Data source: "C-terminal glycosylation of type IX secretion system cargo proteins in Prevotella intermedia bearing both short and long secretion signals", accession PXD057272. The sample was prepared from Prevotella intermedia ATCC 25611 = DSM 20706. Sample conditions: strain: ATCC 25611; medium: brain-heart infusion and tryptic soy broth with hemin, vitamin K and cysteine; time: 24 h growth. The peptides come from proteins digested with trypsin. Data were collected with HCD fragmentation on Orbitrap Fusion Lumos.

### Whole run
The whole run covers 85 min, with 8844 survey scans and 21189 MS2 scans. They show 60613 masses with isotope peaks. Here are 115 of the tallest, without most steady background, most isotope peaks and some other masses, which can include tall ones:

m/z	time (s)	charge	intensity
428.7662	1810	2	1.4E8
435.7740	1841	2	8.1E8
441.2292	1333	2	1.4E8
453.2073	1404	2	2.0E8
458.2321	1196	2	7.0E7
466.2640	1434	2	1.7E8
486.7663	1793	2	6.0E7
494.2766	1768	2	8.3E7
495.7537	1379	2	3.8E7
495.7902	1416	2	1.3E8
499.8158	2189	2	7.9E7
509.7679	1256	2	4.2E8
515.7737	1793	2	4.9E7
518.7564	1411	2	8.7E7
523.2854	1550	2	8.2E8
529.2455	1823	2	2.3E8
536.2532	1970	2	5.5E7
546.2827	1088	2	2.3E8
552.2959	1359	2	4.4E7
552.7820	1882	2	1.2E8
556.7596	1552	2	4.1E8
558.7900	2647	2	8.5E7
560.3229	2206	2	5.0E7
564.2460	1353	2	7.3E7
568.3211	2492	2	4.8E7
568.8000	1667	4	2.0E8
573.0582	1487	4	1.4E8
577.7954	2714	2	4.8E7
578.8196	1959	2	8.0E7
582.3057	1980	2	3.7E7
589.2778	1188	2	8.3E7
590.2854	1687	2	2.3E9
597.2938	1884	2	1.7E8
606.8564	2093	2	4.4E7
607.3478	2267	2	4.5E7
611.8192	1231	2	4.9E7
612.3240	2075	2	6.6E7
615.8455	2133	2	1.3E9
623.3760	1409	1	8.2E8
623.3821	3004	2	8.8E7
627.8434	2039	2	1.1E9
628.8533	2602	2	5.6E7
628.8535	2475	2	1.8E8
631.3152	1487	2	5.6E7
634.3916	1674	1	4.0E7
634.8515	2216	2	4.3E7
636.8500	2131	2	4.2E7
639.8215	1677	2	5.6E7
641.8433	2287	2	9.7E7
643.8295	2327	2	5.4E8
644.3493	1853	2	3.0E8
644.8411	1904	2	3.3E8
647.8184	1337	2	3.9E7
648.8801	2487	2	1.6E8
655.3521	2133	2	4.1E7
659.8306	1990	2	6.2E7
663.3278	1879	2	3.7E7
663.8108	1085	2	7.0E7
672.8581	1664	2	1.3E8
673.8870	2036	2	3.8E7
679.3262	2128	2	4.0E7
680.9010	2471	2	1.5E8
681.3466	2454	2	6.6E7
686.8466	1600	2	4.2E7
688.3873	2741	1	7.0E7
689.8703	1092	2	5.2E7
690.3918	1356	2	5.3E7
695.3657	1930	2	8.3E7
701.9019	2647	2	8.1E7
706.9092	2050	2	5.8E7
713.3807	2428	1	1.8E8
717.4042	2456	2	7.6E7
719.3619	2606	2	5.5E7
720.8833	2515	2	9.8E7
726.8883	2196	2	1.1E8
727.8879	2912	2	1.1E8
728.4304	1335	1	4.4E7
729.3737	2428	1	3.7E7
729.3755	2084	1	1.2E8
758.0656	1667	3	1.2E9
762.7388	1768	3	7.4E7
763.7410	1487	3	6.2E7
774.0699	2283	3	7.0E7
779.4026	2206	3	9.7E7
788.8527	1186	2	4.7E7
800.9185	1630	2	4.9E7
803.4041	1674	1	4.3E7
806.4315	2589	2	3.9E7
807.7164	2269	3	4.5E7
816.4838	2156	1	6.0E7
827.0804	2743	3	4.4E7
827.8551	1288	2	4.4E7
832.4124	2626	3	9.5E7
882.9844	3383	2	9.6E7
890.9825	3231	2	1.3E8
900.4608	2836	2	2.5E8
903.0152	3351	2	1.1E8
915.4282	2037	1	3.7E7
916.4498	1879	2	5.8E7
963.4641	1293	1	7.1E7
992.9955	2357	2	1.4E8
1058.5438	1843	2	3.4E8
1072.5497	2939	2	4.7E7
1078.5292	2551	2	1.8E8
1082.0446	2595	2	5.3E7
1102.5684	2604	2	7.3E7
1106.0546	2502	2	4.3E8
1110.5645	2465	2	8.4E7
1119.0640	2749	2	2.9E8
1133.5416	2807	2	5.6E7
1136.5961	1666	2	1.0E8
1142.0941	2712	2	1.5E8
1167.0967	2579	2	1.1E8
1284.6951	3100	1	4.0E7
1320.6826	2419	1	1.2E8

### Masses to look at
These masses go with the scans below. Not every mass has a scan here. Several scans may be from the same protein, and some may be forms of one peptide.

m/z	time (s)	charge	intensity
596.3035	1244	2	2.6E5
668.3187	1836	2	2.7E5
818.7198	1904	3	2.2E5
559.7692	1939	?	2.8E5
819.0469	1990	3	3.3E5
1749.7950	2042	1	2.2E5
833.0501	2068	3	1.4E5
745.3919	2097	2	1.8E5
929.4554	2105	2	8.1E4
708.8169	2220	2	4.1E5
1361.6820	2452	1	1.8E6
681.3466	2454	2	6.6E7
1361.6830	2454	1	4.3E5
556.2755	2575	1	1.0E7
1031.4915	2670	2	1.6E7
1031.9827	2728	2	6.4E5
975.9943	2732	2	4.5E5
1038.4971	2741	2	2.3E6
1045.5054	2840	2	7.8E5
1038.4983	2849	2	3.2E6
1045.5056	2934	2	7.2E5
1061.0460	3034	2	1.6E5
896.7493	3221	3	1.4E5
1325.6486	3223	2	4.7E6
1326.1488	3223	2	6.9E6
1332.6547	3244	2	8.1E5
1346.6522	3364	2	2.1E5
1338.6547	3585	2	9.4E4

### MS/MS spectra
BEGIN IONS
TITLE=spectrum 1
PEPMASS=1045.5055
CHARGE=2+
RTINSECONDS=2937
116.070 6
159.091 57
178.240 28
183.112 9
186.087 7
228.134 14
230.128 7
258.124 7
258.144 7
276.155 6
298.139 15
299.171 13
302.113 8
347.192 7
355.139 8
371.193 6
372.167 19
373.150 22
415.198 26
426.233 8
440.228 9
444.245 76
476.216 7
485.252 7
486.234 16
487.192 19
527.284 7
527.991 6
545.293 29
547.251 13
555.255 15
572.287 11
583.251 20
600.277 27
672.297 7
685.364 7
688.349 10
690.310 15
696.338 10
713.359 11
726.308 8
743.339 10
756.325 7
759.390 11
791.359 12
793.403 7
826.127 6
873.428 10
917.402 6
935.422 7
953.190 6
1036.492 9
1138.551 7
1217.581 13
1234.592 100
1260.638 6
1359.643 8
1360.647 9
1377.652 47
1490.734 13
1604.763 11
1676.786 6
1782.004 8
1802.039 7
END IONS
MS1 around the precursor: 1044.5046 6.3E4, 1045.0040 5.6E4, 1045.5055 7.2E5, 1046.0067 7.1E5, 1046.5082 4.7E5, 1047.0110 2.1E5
Marked peaks:
276.155: y2 +EK
347.192: y3 +A
444.245: y4 +P
545.293: y5 +T
688.349: y6 +E(me)
759.390: y7 +A
873.428: y8 +N
1036.492: y9 +Y
1234.592: y11 +PT
1377.652: y12 +E(me)
1490.734: y13 +I
1604.763: y14 +N
415.198: b3 +IDW
486.234: b4 +A
600.277: b5 +N
713.359: b6 +I
1217.581: b10
258.144: y2-H2O
426.233: y4-H2O
527.284: y5-H2O
1359.643: y12-H2O
583.251: b5-NH3
696.338: b6-NH3
685.364: a6
186.087: int. AN
228.134: int. NI
230.128: int. WA-CO
258.124: int. WA
298.139: int. PAE
299.171: int. ANI
302.113: int. DW
371.193: int. NIE(me)
372.167: int. WAN
373.150: int. DWA
476.216: int. PTYN
485.252: int. WANI
487.192: int. DWAN
547.251: int. PTYNA
690.310: int. PTYNAE(me)
159.091: imm W
1360.647: y12-H2O isotope
Proposed peptide: IDWANIE(me)PTYNAE(me)TPAEK
Probability correct: 0.90

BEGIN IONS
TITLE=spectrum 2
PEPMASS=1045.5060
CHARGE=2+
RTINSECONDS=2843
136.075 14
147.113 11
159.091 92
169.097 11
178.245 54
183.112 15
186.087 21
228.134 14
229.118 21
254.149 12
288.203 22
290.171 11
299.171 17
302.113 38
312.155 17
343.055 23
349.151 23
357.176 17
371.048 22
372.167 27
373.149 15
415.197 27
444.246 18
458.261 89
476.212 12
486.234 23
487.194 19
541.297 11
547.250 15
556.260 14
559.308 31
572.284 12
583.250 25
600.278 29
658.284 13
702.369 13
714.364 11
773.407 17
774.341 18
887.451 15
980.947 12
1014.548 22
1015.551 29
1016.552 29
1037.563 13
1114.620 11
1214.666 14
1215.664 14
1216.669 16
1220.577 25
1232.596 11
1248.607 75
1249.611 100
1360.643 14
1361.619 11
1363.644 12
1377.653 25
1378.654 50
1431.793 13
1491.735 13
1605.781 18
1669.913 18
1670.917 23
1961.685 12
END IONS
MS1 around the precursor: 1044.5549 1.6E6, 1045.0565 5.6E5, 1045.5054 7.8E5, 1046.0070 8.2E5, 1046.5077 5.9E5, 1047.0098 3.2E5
The same precursor as scan 1, but 2 min earlier. A modification may sit on another residue here, which would move the fragments between the two sites. Shared peaks include scan 1's b3, b4, b5 and y12.
Marked peaks:
147.113: y1 +K
290.171: y2 +E(me)
458.261: y4 +PA
559.308: y5 +T
702.369: y6 +E(me)
773.407: y7 +A
887.451: y8 +N
1248.607: y11 +PTY
1377.653: y12 +E
229.118: b2 +ID
415.197: b3 +W
486.234: b4 +A
600.278: b5 +N
541.297: y5-H2O
583.250: b5-NH3
572.284: a5
299.171: int. ANI
312.155: int. PAE(me)
349.151: int. YNA
357.176: int. NIE
372.167: int. WAN
373.149: int. DWA
476.212: int. PTYN
487.194: int. DWAN
547.250: int. PTYNA
136.075: imm Y
159.091: imm W
1249.611: y11 isotope
Proposed peptide: IDWANIEPTYNAE(me)TPAE(me)K
Probability correct: 0.90

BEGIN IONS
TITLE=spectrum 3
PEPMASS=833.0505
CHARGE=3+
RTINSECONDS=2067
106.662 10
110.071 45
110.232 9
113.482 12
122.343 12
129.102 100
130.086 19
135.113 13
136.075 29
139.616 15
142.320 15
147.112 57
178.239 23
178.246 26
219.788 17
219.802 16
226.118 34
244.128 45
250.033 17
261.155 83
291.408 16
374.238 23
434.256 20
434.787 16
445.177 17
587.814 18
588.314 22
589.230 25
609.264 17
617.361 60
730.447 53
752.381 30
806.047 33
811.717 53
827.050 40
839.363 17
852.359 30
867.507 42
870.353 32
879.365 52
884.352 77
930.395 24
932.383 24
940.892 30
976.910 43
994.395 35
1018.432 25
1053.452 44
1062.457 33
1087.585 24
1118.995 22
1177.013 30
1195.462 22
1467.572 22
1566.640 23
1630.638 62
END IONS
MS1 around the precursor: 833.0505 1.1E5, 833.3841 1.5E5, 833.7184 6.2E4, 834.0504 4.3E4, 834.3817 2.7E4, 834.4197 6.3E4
Marked peaks:
147.112: y1 +K
261.155: y2 +N
374.238: y3 +L
617.361: y6 +ATA
730.447: y7 +I
867.507: y8 +H
434.256: y8^2+
1087.585: y10 +GY
587.814: y11^2+ +S
752.381: y16^2+
994.395: b8
1195.462: b11 +GGS
1467.572: b15
1630.638: b16 +Y
884.352: b17^2+ +H
940.892: b18^2+ +I
1062.457: b21^2+ +ATA
1118.995: b22^2+ +L
129.102: y1-H2O
130.086: y1-NH3
244.128: y2-NH3
589.230: b11-H2O^2+
932.383: b18-NH3^2+
1018.432: b20-NH3^2+
1053.452: b21-H2O^2+
827.050: prec-H2O^3+
445.177: int. SGYH
110.071: imm H
136.075: imm Y
588.314: y11^2+ isotope
Proposed peptide: (carb)-MGYDRDVNGGSGASGYHIATALNK
Probability correct: 0.30
Other contenders: none of these - 0.70

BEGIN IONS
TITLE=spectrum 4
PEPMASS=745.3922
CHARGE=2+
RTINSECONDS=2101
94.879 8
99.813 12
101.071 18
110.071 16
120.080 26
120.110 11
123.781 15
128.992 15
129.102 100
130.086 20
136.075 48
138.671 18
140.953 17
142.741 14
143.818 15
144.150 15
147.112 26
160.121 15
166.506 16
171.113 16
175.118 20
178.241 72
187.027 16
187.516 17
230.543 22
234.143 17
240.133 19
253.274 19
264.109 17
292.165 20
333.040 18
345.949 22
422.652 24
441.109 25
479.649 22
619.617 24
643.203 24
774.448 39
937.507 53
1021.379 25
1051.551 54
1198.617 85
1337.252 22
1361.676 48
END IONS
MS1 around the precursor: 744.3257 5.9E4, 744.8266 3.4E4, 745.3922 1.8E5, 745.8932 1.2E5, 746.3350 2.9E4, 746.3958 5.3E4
Marked peaks:
175.118: y1 +R
774.448: y7
937.507: y8 +Y
1051.551: y9 +N
1198.617: y10 +F
1361.676: y11 +Y
292.165: b2 +KY
120.080: imm F
136.075: imm Y
Proposed peptide: KYFNYNASTILR
Probability correct: 0.99

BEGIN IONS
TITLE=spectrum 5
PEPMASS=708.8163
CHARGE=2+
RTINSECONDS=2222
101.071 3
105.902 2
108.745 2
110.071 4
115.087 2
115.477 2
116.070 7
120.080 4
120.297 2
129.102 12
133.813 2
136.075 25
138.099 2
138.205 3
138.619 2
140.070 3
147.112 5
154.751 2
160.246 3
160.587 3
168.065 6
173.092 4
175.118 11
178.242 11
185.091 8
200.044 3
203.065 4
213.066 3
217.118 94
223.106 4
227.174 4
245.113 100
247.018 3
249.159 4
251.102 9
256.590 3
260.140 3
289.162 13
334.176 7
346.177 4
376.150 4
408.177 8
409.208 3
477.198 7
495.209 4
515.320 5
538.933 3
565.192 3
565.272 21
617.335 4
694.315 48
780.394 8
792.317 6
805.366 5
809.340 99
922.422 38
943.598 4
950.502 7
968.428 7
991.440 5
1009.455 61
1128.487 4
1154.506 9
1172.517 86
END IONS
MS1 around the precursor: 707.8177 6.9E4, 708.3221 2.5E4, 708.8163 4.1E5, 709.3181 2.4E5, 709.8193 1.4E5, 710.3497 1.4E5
Marked peaks:
175.118: y1 +R
289.162: y2 +N
565.272: y4 +FE
694.315: y5 +E
809.340: y6 +D
922.422: y7 +L
1009.455: y8 +S
1172.517: y9 +Y
245.113: b2 +TE(me)
408.177: b3 +Y
495.209: b4 +S
792.317: y6-NH3
991.440: y8-H2O
1154.506: y9-H2O
477.198: b4-H2O
217.118: a2
223.106: int. YS-CO
251.102: int. YS
120.080: imm F
136.075: imm Y
Proposed peptide: TE(me)YSLDEFENR
Probability correct: 0.85
Other contenders: none of these - 0.15

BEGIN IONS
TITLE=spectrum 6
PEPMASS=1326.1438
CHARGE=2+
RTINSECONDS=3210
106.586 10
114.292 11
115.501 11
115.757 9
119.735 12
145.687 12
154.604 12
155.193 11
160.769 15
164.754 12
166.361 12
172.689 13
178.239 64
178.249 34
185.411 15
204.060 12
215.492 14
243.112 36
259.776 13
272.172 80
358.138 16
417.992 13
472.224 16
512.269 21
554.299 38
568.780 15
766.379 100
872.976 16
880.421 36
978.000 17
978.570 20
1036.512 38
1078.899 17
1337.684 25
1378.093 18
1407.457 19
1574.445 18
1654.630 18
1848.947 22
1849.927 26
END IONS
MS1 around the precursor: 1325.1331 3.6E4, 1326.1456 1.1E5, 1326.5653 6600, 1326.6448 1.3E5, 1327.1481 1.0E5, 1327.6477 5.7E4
Marked peaks:
554.299: y4
766.379: y6 +PN(deam)
880.421: y7 +N
1036.512: y9 +GV
1337.684: y12 +STL
1848.947: y17
512.269: int. PVSDI
Proposed peptide: IEDDGSVSPVSDISTLGVNPN(deam)YLMK
Probability correct: 0.90

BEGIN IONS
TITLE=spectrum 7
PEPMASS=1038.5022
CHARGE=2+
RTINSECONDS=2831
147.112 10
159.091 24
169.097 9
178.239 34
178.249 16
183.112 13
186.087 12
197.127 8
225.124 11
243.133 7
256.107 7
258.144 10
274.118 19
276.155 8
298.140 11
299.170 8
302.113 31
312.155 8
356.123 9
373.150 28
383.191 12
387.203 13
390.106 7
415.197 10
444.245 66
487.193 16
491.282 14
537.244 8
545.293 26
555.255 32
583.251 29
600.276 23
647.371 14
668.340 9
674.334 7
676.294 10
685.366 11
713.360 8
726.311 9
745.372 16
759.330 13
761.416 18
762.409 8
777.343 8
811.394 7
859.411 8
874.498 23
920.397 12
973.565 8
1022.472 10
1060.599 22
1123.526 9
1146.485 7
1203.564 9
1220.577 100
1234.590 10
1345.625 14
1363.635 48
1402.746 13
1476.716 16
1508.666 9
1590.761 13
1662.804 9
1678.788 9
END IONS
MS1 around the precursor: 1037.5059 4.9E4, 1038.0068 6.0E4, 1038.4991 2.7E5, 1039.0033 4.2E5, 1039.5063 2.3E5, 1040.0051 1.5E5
Against scan 1, this peptide measures about 14.01 Da lighter. Recurring here: scan 1's b3, b5, b6, y2, y4 and y5. Moved by the same mass: scan 1's y6 to 674.334, y7 to 745.372, y8 to 859.411, y9 to 1022.472, y11 to 1220.577.
Marked peaks:
147.112: y1 +K
276.155: y2 +E
444.245: y4 +PA
545.293: y5 +T
674.334: y6 +E
745.372: y7 +A
859.411: y8 +N
1022.472: y9 +Y
1123.526: y10 +T
1220.577: y11 +P
1363.635: y12 +E(me)
1476.716: y13 +I
1590.761: y14 +N
415.197: b3 +IDW
600.276: b5 +AN
713.360: b6 +I
258.144: y2-H2O
1345.625: y12-H2O
583.251: b5-NH3
387.203: a3
685.366: a6
169.097: int. PA
186.087: int. AN
274.118: int. DW-CO
298.140: int. PAE
299.170: int. ANI
302.113: int. DW
373.150: int. DWA
487.193: int. DWAN
676.294: int. PTYNAE
159.091: imm W
Proposed peptide: IDWANIE(me)PTYNAETPAEK
Probability correct: 0.90

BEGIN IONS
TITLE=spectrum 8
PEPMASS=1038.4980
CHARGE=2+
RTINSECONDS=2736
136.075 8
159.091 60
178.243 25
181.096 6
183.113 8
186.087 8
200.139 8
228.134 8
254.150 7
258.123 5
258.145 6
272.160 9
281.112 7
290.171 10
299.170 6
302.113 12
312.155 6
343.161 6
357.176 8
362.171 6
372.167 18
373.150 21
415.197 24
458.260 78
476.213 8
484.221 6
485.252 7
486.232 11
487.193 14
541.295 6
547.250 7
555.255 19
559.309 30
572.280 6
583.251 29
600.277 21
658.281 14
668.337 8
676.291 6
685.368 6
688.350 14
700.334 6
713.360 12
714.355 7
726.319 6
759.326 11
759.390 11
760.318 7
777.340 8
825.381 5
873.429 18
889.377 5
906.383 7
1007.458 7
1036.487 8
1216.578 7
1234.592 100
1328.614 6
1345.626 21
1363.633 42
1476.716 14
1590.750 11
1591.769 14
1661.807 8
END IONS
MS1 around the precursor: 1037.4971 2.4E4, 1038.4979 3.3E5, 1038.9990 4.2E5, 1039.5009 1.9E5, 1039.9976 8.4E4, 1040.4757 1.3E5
The same precursor as scan 7, but 2 min earlier. A modification may sit on another residue here, which would move the fragments between the two sites. Recurring here: that scan's b3, b5, b6, y12, y13 and y14.
Marked peaks:
290.171: y2 +E(me)K
458.260: y4 +PA
559.309: y5 +T
688.350: y6 +E
759.390: y7 +A
873.429: y8 +N
1036.487: y9 +Y
1234.592: y11 +PT
1363.633: y12 +E
1476.716: y13 +I
1590.750: y14 +N
1661.807: y15 +A
415.197: b3 +IDW
486.232: b4 +A
600.277: b5 +N
713.360: b6 +I
272.160: y2-H2O
541.295: y5-H2O
1216.578: y11-H2O
1345.626: y12-H2O
583.251: b5-NH3
825.381: b7-NH3
572.280: a5
685.368: a6
186.087: int. AN
200.139: int. NI-CO
228.134: int. NI
258.123: int. WA
299.170: int. ANI
302.113: int. DW
312.155: int. PAE(me)
357.176: int. NIE
362.171: int. PTY
372.167: int. WAN
373.150: int. DWA
476.213: int. PTYN
485.252: int. WANI
487.193: int. DWAN
547.250: int. PTYNA
676.291: int. PTYNAE
136.075: imm Y
159.091: imm W
Proposed peptide: IDWANIEPTYNAETPAE(me)K
Probability correct: 0.90

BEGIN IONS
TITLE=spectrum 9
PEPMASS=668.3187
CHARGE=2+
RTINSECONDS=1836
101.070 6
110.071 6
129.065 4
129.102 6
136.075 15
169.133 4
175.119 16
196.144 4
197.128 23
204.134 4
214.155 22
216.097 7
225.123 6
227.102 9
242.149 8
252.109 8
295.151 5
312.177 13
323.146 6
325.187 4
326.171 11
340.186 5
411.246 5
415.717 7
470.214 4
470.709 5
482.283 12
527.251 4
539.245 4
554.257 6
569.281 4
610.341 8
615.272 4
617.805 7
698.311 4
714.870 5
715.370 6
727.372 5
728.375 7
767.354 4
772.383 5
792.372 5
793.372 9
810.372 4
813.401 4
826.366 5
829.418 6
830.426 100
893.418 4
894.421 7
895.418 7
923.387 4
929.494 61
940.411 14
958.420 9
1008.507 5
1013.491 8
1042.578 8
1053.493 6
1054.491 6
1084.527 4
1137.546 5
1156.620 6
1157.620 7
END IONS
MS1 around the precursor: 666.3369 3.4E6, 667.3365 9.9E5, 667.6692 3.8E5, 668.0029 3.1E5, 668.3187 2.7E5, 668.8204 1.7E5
Marked peaks:
204.134: y2 +GK
539.245: y5 +GYD
767.354: y7 +ID
1013.491: y9 +FV
1084.527: y10 +A
252.109: b3 +GGH
323.146: b4 +A
470.214: b5 +F
569.281: b6 +V
129.102: y1-H2O
295.151: a4
110.071: imm H
136.075: imm Y
Proposed peptide: GGHAFVIDGYDGK
Probability correct: 0.80
Other contenders: none of these - 0.20

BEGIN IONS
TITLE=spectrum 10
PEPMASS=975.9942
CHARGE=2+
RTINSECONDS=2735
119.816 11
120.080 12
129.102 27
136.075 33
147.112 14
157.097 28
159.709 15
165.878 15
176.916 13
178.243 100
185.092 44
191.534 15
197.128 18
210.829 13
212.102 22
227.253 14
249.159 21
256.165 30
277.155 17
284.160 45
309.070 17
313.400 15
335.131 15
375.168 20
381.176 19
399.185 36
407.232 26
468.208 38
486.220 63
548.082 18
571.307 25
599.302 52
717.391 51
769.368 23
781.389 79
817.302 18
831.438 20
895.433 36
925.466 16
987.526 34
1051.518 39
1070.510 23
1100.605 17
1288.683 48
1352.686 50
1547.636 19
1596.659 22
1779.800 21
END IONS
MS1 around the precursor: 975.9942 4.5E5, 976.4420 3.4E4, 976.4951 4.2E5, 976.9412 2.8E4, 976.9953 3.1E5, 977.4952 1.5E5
Marked peaks:
147.112: y1 +K
407.232: y3 +LM(ox)
781.389: y6 +PNY
895.433: y7 +N
1051.518: y9 +GV
1352.686: y12 +STL
185.092: b2 +SP
284.160: b3 +V
486.220: b5 +SD
599.302: b6 +I
129.102: y1-H2O
717.391: y6-CH4SO
831.438: y7-CH4SO
987.526: y9-CH4SO
1100.605: y10-CH4SO
1288.683: y12-CH4SO
468.208: b5-H2O
769.368: b8-H2O
157.097: a2
256.165: a3
571.307: a6
197.128: int. PV
212.102: int. NP
249.159: int. YL-CO
277.155: int. YL
375.168: int. PNY
399.185: int. PVSD
136.075: imm Y
Proposed peptide: SPVSDISTLGVNPNYLM(ox)K
Probability correct: 0.98

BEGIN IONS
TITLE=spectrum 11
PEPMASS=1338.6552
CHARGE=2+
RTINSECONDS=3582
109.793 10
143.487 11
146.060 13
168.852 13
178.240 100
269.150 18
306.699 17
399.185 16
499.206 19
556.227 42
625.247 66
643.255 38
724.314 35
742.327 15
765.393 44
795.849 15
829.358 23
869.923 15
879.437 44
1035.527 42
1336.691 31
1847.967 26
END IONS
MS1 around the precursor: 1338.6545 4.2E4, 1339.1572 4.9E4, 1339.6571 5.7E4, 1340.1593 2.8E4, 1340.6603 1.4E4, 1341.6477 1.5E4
Marked peaks:
765.393: y6
879.437: y7 +N
1035.527: y9 +GV
1336.691: y12 +STL
1847.967: y17
269.150: b2 +(+26)-IE
499.206: b4 +DD
556.227: b5 +G
643.255: b6 +S
742.327: b7 +V
829.358: b8 +S
625.247: b6-H2O
724.314: b7-H2O
399.185: int. PVSD
Proposed peptide: (+26)-IEDDGSVSPVSDISTLGVNPNYLMK
Probability correct: 0.40
Other contenders: none of these - 0.60

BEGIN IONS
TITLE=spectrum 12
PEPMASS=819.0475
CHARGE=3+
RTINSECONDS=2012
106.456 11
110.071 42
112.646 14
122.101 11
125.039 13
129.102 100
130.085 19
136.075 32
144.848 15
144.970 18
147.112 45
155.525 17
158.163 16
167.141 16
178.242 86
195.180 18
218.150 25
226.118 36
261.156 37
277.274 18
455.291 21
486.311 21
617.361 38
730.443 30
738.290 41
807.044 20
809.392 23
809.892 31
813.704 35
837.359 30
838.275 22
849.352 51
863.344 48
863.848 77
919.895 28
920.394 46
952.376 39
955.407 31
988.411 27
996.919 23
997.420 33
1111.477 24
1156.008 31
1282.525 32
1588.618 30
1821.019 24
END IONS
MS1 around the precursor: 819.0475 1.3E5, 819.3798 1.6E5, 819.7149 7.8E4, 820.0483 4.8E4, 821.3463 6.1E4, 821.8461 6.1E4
Marked peaks:
147.112: y1 +K
261.156: y2 +N
617.361: y6
730.443: y7 +I
809.892: y17^2+
738.290: b6
837.359: b7 +V
952.376: b8 +N(deam)
1588.618: b16
863.344: b17^2+ +H
919.895: b18^2+ +I
955.407: b19^2+ +A
129.102: y1-H2O
130.085: y1-NH3
996.919: b20-H2O^2+
997.420: b20-NH3^2+
110.071: imm H
136.075: imm Y
863.848: b17^2+ isotope
920.394: b18^2+ isotope
Proposed peptide: MGYDRDVN(deam)GGSGASGYHIATALNK
Probability correct: 0.90

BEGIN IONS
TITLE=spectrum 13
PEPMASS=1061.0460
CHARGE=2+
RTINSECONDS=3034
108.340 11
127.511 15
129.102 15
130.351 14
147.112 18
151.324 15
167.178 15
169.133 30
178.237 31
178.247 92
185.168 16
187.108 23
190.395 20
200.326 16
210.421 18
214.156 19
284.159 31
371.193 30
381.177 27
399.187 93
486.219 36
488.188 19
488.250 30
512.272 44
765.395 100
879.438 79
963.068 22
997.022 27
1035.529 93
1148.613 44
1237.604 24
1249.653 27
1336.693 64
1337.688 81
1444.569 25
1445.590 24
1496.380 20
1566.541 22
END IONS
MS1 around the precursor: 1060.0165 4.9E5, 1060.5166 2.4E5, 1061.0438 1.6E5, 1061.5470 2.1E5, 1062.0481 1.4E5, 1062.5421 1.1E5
Marked peaks:
147.112: y1 +K
765.395: y6
879.438: y7 +N
1035.529: y9 +GV
1148.613: y10 +L
1249.653: y11 +T
1336.693: y12 +S
187.108: b2 +SV
371.193: b4 +SP
129.102: y1-H2O
284.159: int. VSP
399.187: int. PVSD
488.250: int. PNYL
512.272: int. PVSDI
1337.688: y12 isotope
Proposed peptide: SVSPVSDISTLGVNPNYLMK
Probability correct: 0.90

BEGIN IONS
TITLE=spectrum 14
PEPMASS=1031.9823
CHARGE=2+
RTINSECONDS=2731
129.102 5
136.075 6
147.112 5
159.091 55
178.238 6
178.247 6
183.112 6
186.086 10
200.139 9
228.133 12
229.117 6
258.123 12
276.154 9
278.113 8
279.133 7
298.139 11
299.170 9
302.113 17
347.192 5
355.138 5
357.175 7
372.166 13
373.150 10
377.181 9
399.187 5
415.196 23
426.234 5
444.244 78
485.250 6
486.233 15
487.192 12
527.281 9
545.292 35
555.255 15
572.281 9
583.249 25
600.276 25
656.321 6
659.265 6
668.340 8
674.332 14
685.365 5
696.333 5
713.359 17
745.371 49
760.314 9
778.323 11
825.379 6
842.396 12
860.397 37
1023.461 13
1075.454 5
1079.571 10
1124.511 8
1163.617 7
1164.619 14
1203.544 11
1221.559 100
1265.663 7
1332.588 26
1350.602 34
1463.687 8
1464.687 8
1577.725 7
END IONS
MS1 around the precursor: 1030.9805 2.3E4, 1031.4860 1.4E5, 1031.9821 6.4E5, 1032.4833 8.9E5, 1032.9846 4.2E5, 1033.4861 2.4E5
Against scan 8, this peptide measures about 13.03 Da lighter. The peaks in common include that scan's b3, b4, b5 and b6. Moved by the same mass: that scan's y8 to 860.397, y9 to 1023.461, y11 to 1221.559, y12 to 1350.602, y13 to 1463.687.
Marked peaks:
147.112: y1 +K
276.154: y2 +E
347.192: y3 +A
444.244: y4 +P
545.292: y5 +T
674.332: y6 +E
745.371: y7 +A
860.397: y8 +N(deam)
1023.461: y9 +Y
1124.511: y10 +T
1221.559: y11 +P
1350.602: y12 +E
1463.687: y13 +I
1577.725: y14 +N
229.117: b2 +ID
415.196: b3 +W
486.233: b4 +A
600.276: b5 +N
713.359: b6 +I
842.396: b7 +E
129.102: y1-H2O
426.234: y4-H2O
527.281: y5-H2O
656.321: y6-H2O
1332.588: y12-H2O
583.249: b5-NH3
696.333: b6-NH3
825.379: b7-NH3
572.281: a5
685.365: a6
186.086: int. AN
200.139: int. NI-CO
228.133: int. NI
258.123: int. WA
298.139: int. PAE
299.170: int. ANI
302.113: int. DW
357.175: int. NIE
372.166: int. WAN
373.150: int. DWA
399.187: int. AETP
485.250: int. WANI
487.192: int. DWAN
136.075: imm Y
159.091: imm W
1464.687: y13 isotope
Proposed peptide: IDWANIEPTYN(deam)AETPAEK
Probability correct: 0.99

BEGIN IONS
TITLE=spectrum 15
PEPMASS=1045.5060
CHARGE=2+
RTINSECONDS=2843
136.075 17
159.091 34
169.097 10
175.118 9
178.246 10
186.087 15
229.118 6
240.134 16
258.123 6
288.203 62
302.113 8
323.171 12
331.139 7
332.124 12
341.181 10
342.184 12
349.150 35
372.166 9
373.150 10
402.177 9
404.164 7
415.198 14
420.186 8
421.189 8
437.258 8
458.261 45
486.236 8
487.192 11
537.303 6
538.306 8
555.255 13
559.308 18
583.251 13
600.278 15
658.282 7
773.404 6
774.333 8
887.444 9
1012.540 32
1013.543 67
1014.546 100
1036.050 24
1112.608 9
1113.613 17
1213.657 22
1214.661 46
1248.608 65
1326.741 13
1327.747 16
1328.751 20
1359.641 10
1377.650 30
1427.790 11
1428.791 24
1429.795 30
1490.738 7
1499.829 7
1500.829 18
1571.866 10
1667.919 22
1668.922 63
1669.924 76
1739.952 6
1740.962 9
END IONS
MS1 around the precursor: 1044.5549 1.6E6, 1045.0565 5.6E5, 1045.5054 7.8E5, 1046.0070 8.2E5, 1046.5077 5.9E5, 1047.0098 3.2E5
Same precursor as scan 2 and at about the same time. Shared peaks include that scan's b4, b5, y4, y5, y7, y8, y11 and y12.
Marked peaks:
458.261: y4
559.308: y5 +T
773.404: y7 +AE(me)
887.444: y8 +N
1248.608: y11 +PTY
1377.650: y12 +E
1490.738: y13 +I
229.118: b2 +ID
415.198: b3 +W
486.236: b4 +A
600.278: b5 +N
1359.641: y12-H2O
583.251: b5-NH3
349.150: int. YNA
372.166: int. WAN
373.150: int. DWA
487.192: int. DWAN
136.075: imm Y
159.091: imm W
Proposed peptide: IDWANIEPTYNAE(me)TPAE(me)K
Probability correct: 0.85
Other contenders: none of these - 0.15

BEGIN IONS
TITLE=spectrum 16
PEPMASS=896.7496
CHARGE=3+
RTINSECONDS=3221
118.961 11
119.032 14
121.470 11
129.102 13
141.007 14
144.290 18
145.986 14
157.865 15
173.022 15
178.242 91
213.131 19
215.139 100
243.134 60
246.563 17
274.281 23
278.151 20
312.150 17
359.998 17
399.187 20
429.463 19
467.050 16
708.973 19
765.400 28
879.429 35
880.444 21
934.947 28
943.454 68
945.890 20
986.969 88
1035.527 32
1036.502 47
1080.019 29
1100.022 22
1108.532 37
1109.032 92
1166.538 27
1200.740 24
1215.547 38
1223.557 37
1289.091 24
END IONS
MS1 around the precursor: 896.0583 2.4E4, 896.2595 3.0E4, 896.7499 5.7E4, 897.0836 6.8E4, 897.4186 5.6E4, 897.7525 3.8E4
Marked peaks:
278.151: y2 +MK
765.400: y6
879.429: y7 +N
1035.527: y9 +GV
943.454: y17^2+
986.969: y18^2+ +S
1036.502: y19^2+ +V
1080.019: y20^2+ +S
1108.532: y21^2+ +G
1223.557: y23^2+ +DD
243.134: b2 +IE
129.102: y1-H2O
934.947: y17-NH3^2+
1100.022: y21-NH3^2+
215.139: a2
1109.032: y21^2+ isotope
Proposed peptide: IEDDGSVSPVSDISTLGVNPNYLMK plus a calcium ion in place of two protons (+37.947 Da), site not determined
Probability correct: 0.40
Other contenders: none of these - 0.60

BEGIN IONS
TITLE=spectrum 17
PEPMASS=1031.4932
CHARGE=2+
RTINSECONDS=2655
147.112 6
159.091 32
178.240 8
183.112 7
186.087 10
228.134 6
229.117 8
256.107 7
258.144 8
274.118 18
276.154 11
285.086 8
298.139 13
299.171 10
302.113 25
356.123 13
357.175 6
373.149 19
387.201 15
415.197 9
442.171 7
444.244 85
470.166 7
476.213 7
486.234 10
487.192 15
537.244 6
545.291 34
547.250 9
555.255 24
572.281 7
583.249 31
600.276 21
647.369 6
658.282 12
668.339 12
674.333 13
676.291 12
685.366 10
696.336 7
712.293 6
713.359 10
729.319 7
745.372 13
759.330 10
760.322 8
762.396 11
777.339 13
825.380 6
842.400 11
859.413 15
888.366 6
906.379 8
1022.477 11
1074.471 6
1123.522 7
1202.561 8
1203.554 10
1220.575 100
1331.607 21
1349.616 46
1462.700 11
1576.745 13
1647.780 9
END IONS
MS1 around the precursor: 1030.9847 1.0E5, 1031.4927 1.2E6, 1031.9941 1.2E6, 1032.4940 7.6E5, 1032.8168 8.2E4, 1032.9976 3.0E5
Compared with scan 14, the neutral mass is about 0.98 Da lighter. The peaks in common include that scan's b6, b7, y1, y2, y4, y5, y6 and y7. Moved by the same mass: scan 14's y8 to 859.413, y9 to 1022.477, y10 to 1123.522, y11 to 1220.575, y12 to 1349.616.
Marked peaks:
147.112: y1 +K
276.154: y2 +E
444.244: y4 +PA
545.291: y5 +T
674.333: y6 +E
745.372: y7 +A
859.413: y8 +N
1022.477: y9 +Y
1123.522: y10 +T
1220.575: y11 +P
1349.616: y12 +E
1462.700: y13 +I
1576.745: y14 +N
1647.780: y15 +A
229.117: b2 +ID
415.197: b3 +W
486.234: b4 +A
600.276: b5 +N
713.359: b6 +I
842.400: b7 +E
1203.554: b10 +PTY
258.144: y2-H2O
1202.561: y11-H2O
1331.607: y12-H2O
583.249: b5-NH3
696.336: b6-NH3
825.380: b7-NH3
387.201: a3
572.281: a5
685.366: a6
186.087: int. AN
228.134: int. NI
274.118: int. DW-CO
298.139: int. PAE
299.171: int. ANI
302.113: int. DW
357.175: int. NIE
373.149: int. DWA
476.213: int. PTYN
487.192: int. DWAN
547.250: int. PTYNA
676.291: int. PTYNAE
159.091: imm W
Proposed peptide: IDWANIEPTYNAETPAEK
Probability correct: 0.99

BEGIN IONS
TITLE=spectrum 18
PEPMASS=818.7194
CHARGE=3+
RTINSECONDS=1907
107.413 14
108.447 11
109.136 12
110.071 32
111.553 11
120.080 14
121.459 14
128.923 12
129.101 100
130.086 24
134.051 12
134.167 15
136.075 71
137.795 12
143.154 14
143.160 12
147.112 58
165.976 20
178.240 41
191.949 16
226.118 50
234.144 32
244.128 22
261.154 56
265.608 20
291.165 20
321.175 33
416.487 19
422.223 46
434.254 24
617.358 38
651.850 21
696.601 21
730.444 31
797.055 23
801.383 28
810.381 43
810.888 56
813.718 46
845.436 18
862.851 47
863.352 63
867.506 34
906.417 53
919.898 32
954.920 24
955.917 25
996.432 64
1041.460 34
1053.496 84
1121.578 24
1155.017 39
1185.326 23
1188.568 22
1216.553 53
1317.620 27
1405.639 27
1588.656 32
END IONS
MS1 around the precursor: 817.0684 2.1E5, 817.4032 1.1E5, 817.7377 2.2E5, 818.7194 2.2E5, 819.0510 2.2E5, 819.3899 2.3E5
Compared with scan 12, the neutral mass is about 0.98 Da lighter. Recurring here: scan 12's y1, y2, y6 and y7. Moved by the same mass, divided by the ion's charge: that scan's b17^2+ to 862.851, b19^2+ to 954.920.
Marked peaks:
147.112: y1 +K
261.154: y2 +N
617.358: y6
730.444: y7 +I
867.506: y8 +H
434.254: y8^2+
651.850: y13^2+
862.851: b17^2+
954.920: b19^2+ +IA
129.101: y1-H2O
130.086: y1-NH3
244.128: y2-NH3
996.432: b20-H2O^2+
110.071: imm H
136.075: imm Y
863.352: b17^2+ isotope
Proposed peptide: MGYDRDVNGGSGASGYHIATALNK
Probability correct: 0.90

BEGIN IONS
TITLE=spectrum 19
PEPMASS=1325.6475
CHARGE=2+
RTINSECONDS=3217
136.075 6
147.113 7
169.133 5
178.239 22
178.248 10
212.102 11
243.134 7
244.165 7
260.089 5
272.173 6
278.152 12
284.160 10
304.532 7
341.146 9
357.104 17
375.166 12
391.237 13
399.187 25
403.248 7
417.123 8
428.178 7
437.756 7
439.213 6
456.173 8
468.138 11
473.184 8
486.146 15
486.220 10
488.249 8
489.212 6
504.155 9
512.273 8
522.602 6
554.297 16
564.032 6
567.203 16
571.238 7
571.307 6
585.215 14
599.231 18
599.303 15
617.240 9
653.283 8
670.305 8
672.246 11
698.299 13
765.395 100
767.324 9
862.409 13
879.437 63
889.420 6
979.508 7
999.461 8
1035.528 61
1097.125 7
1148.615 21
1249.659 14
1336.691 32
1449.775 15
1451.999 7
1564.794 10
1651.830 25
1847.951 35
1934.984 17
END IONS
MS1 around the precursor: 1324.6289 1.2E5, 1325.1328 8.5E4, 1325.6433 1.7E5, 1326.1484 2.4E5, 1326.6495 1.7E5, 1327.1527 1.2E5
Compared with scan 6, this peptide measures about 0.99 Da lighter. Shared peaks include scan 6's y4. Shifted by that mass: scan 6's y6 to 765.395, y7 to 879.437, y9 to 1035.528, y12 to 1336.691, y17 to 1847.951.
Marked peaks:
147.113: y1 +K
278.152: y2 +M
391.237: y3 +L
554.297: y4 +Y
765.395: y6 +PN
879.437: y7 +N
1035.528: y9 +GV
1148.615: y10 +L
1249.659: y11 +T
1336.691: y12 +S
1449.775: y13 +I
1564.794: y14 +D
1651.830: y15 +S
1847.951: y17 +PV
1934.984: y18 +S
243.134: b2 +IE
473.184: b4 +DD
617.240: b6 +GS
999.461: b10
862.409: y7-NH3
599.231: b6-H2O
698.299: b7-H2O
212.102: int. NP
260.089: int. DGS
284.160: int. VSP
375.166: int. PNY
399.187: int. PVSD
417.123: int. EDDG
488.249: int. PNYL
512.273: int. PVSDI
599.303: int. PVSDIS
136.075: imm Y
Proposed peptide: IEDDGSVSPVSDISTLGVNPNYLMK
Probability correct: 0.99

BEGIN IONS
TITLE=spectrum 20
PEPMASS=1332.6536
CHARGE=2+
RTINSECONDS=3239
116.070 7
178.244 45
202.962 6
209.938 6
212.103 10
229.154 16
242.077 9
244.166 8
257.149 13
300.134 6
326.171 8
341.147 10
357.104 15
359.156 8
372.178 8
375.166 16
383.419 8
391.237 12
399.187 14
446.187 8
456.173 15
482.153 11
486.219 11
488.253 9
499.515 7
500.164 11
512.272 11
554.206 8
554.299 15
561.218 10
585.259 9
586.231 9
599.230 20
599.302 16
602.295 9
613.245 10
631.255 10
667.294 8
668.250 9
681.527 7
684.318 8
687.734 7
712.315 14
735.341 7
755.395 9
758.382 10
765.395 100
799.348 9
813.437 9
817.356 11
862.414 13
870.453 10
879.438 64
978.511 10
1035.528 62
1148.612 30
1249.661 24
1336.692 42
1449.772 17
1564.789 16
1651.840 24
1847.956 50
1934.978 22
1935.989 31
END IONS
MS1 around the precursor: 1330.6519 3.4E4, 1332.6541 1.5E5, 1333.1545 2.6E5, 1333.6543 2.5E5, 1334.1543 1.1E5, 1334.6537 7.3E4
Compared with scan 19, the neutral mass is about 14.01 Da heavier. The peaks in common include that scan's y10, y11, y12, y13, y14, y15, y17 and y18. Moved by the same mass: scan 19's b2 to 257.149, b6 to 631.255.
Marked peaks:
391.237: y3 +LMK
554.299: y4 +Y
765.395: y6 +PN
879.438: y7 +N
978.511: y8 +V
1035.528: y9 +G
1148.612: y10 +L
1249.661: y11 +T
1336.692: y12 +S
1449.772: y13 +I
1564.789: y14 +D
1651.840: y15 +S
1847.956: y17 +PV
1934.978: y18 +S
257.149: b2 +IE(me)
372.178: b3 +D
631.255: b6 +DGS
817.356: b8 +VS
862.414: y7-NH3
613.245: b6-H2O
712.315: b7-H2O
799.348: b8-H2O
229.154: a2
212.103: int. NP
359.156: int. DGSV
375.166: int. PNY
399.187: int. PVSD
488.253: int. PNYL
512.272: int. PVSDI
599.302: int. PVSDIS
1935.989: y18 isotope
Proposed peptide: IE(me)DDGSVSPVSDISTLGVNPNYLMK
Probability correct: 0.85
Other contenders: none of these - 0.15

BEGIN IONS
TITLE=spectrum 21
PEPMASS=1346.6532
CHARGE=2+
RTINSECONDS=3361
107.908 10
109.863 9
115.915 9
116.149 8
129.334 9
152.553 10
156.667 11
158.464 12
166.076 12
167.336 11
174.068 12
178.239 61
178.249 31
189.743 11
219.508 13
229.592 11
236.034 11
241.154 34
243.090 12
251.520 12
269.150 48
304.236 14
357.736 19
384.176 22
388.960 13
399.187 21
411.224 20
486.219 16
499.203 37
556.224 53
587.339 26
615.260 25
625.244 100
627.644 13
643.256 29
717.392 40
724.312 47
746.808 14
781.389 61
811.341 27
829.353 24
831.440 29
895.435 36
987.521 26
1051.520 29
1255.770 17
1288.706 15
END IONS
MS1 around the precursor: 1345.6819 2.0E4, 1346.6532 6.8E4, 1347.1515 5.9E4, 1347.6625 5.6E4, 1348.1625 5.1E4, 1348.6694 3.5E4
Marked peaks:
781.389: y6
895.435: y7 +N
1051.520: y9 +GV
269.150: b2 +(+26)-IE
384.176: b3 +D
499.203: b4 +D
556.224: b5 +G
643.256: b6 +S
829.353: b8 +VS
717.392: y6-CH4SO
831.440: y7-CH4SO
987.521: y9-CH4SO
625.244: b6-H2O
724.312: b7-H2O
811.341: b8-H2O
241.154: a2
615.260: a6
399.187: int. PVSD
Proposed peptide: (+26)-IEDDGSVSPVSDISTLGVNPNYLM(ox)K
Probability correct: 0.40
Other contenders: none of these - 0.60

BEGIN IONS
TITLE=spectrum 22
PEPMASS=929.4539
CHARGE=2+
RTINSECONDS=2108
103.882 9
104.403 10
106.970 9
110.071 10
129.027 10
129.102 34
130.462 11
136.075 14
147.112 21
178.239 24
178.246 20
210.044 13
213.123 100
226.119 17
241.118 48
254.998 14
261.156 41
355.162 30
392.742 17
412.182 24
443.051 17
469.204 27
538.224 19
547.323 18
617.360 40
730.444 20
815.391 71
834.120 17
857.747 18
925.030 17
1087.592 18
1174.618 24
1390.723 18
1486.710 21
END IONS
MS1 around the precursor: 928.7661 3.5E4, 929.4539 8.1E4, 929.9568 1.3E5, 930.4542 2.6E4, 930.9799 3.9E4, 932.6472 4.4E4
Relative to scan 18, the neutral mass is about 596.24 Da lighter. The peaks in common include that scan's y1, y2, y6 and y7.
Marked peaks:
147.112: y1 +K
261.156: y2 +N
617.360: y6
730.444: y7 +I
1087.592: y10 +GYH
1174.618: y11 +S
241.118: b2 +(+26)-DV
355.162: b3 +N
412.182: b4 +G
469.204: b5 +G
129.102: y1-H2O
538.224: b6-H2O
213.123: a2
110.071: imm H
136.075: imm Y
Proposed peptide: (+26)-DVNGGSGASGYHIATALNK
Probability correct: 0.90

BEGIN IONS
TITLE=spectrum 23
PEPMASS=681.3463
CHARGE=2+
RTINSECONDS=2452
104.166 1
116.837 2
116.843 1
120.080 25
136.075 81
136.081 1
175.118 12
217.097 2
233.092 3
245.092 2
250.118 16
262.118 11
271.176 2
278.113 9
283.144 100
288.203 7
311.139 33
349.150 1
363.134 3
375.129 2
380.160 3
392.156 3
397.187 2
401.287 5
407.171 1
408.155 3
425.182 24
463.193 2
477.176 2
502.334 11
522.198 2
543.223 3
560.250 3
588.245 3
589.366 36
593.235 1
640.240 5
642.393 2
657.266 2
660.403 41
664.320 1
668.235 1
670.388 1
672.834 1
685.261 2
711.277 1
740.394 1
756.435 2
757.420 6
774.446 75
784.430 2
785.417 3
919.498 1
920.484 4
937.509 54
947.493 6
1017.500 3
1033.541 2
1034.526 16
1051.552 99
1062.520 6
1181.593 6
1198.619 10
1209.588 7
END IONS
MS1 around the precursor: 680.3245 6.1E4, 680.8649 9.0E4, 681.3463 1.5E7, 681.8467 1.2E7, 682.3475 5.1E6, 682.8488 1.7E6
Compared with scan 4, the neutral mass is about 128.09 Da lighter. The peaks in common include that scan's y1, y7, y8, y9 and y10.
Marked peaks:
175.118: y1 +R
288.203: y2 +L
401.287: y3 +I
502.334: y4 +T
589.366: y5 +S
660.403: y6 +A
774.446: y7 +N
937.509: y8 +Y
1051.552: y9 +N
1198.619: y10 +F
311.139: b2 +YF
425.182: b3 +N
588.245: b4 +Y
271.176: y2-NH3
642.393: y6-H2O
756.435: y7-H2O
757.420: y7-NH3
919.498: y8-H2O
920.484: y8-NH3
1033.541: y9-H2O
1034.526: y9-NH3
1181.593: y10-NH3
407.171: b3-H2O
408.155: b3-NH3
685.261: b5-NH3
283.144: a2
397.187: a3
560.250: a4
672.834: prec-NH3^2+
250.118: int. NY-CO
262.118: int. FN
278.113: int. NY
349.150: int. YNA
392.156: int. NYN
463.193: int. NYNA
120.080: imm F
136.075: imm Y
Proposed peptide: YFNYNASTILR
Probability correct: 0.99

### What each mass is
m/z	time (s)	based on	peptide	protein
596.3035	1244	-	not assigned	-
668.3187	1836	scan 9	GGHAFVIDGYDGK (uncertain)	Trypsin (A0A2G9IF22), if the peptide is right
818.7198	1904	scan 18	MGYDRDVNGGSGASGYHIATALNK	Trypsin (A0A2G9IF22)
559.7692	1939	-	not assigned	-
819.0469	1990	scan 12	MGYDRDVN(deam)GGSGASGYHIATALNK	Trypsin (A0A2G9IF22)
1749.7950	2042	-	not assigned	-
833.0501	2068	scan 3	(carb)-MGYDRDVNGGSGASGYHIATALNK (only a guess)	Trypsin (A0A2G9IF22), if the peptide is right
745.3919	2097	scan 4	KYFNYNASTILR	Trypsin (A0A2G9IF22)
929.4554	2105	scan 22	(+26)-DVNGGSGASGYHIATALNK	Trypsin (A0A2G9IF22)
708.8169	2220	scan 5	TE(me)YSLDEFENR	Trypsin (A0A2G9IF22)
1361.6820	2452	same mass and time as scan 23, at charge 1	YFNYNASTILR	Trypsin (A0A2G9IF22)
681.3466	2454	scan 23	YFNYNASTILR	Trypsin (A0A2G9IF22)
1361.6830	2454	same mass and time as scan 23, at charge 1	YFNYNASTILR	Trypsin (A0A2G9IF22)
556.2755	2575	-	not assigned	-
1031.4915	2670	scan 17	IDWANIEPTYNAETPAEK	Trypsin (A0A2G9IF22)
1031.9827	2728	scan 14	IDWANIEPTYN(deam)AETPAEK	Trypsin (A0A2G9IF22)
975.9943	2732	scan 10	SPVSDISTLGVNPNYLM(ox)K	Trypsin (A0A2G9IF22)
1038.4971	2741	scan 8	IDWANIEPTYNAETPAE(me)K	Trypsin (A0A2G9IF22)
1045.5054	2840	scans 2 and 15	IDWANIEPTYNAE(me)TPAE(me)K	Trypsin (A0A2G9IF22)
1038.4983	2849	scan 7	IDWANIE(me)PTYNAETPAEK	Trypsin (A0A2G9IF22)
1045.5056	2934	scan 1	IDWANIE(me)PTYNAE(me)TPAEK	Trypsin (A0A2G9IF22)
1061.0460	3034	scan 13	SVSPVSDISTLGVNPNYLMK	Trypsin (A0A2G9IF22)
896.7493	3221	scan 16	IEDDGSVSPVSDISTLGVNPNYLMK + a calcium ion in place of two protons (+37.947 Da) (site open) (only a guess)	Trypsin (A0A2G9IF22), if the peptide is right
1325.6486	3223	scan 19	IEDDGSVSPVSDISTLGVNPNYLMK	Trypsin (A0A2G9IF22)
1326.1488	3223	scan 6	IEDDGSVSPVSDISTLGVNPN(deam)YLMK	Trypsin (A0A2G9IF22)
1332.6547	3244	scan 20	IE(me)DDGSVSPVSDISTLGVNPNYLMK	Trypsin (A0A2G9IF22)
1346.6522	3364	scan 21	(+26)-IEDDGSVSPVSDISTLGVNPNYLM(ox)K (only a guess)	Trypsin (A0A2G9IF22), if the peptide is right
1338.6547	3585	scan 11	(+26)-IEDDGSVSPVSDISTLGVNPNYLMK (only a guess)	Trypsin (A0A2G9IF22), if the peptide is right

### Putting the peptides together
- Scans 1, 2, 4, 5, 6, 7, 8, 10, 12, 13, 14, 15, 17, 18, 19, 20, 22 and 23: 9 peptides of Trypsin (CUC04_01350, A0A2G9IF22). These scans cover residues 229-246, 263-308 and 437-461 of its 1050 residues. Scans 3, 9, 11, 16 and 21 may belong here too.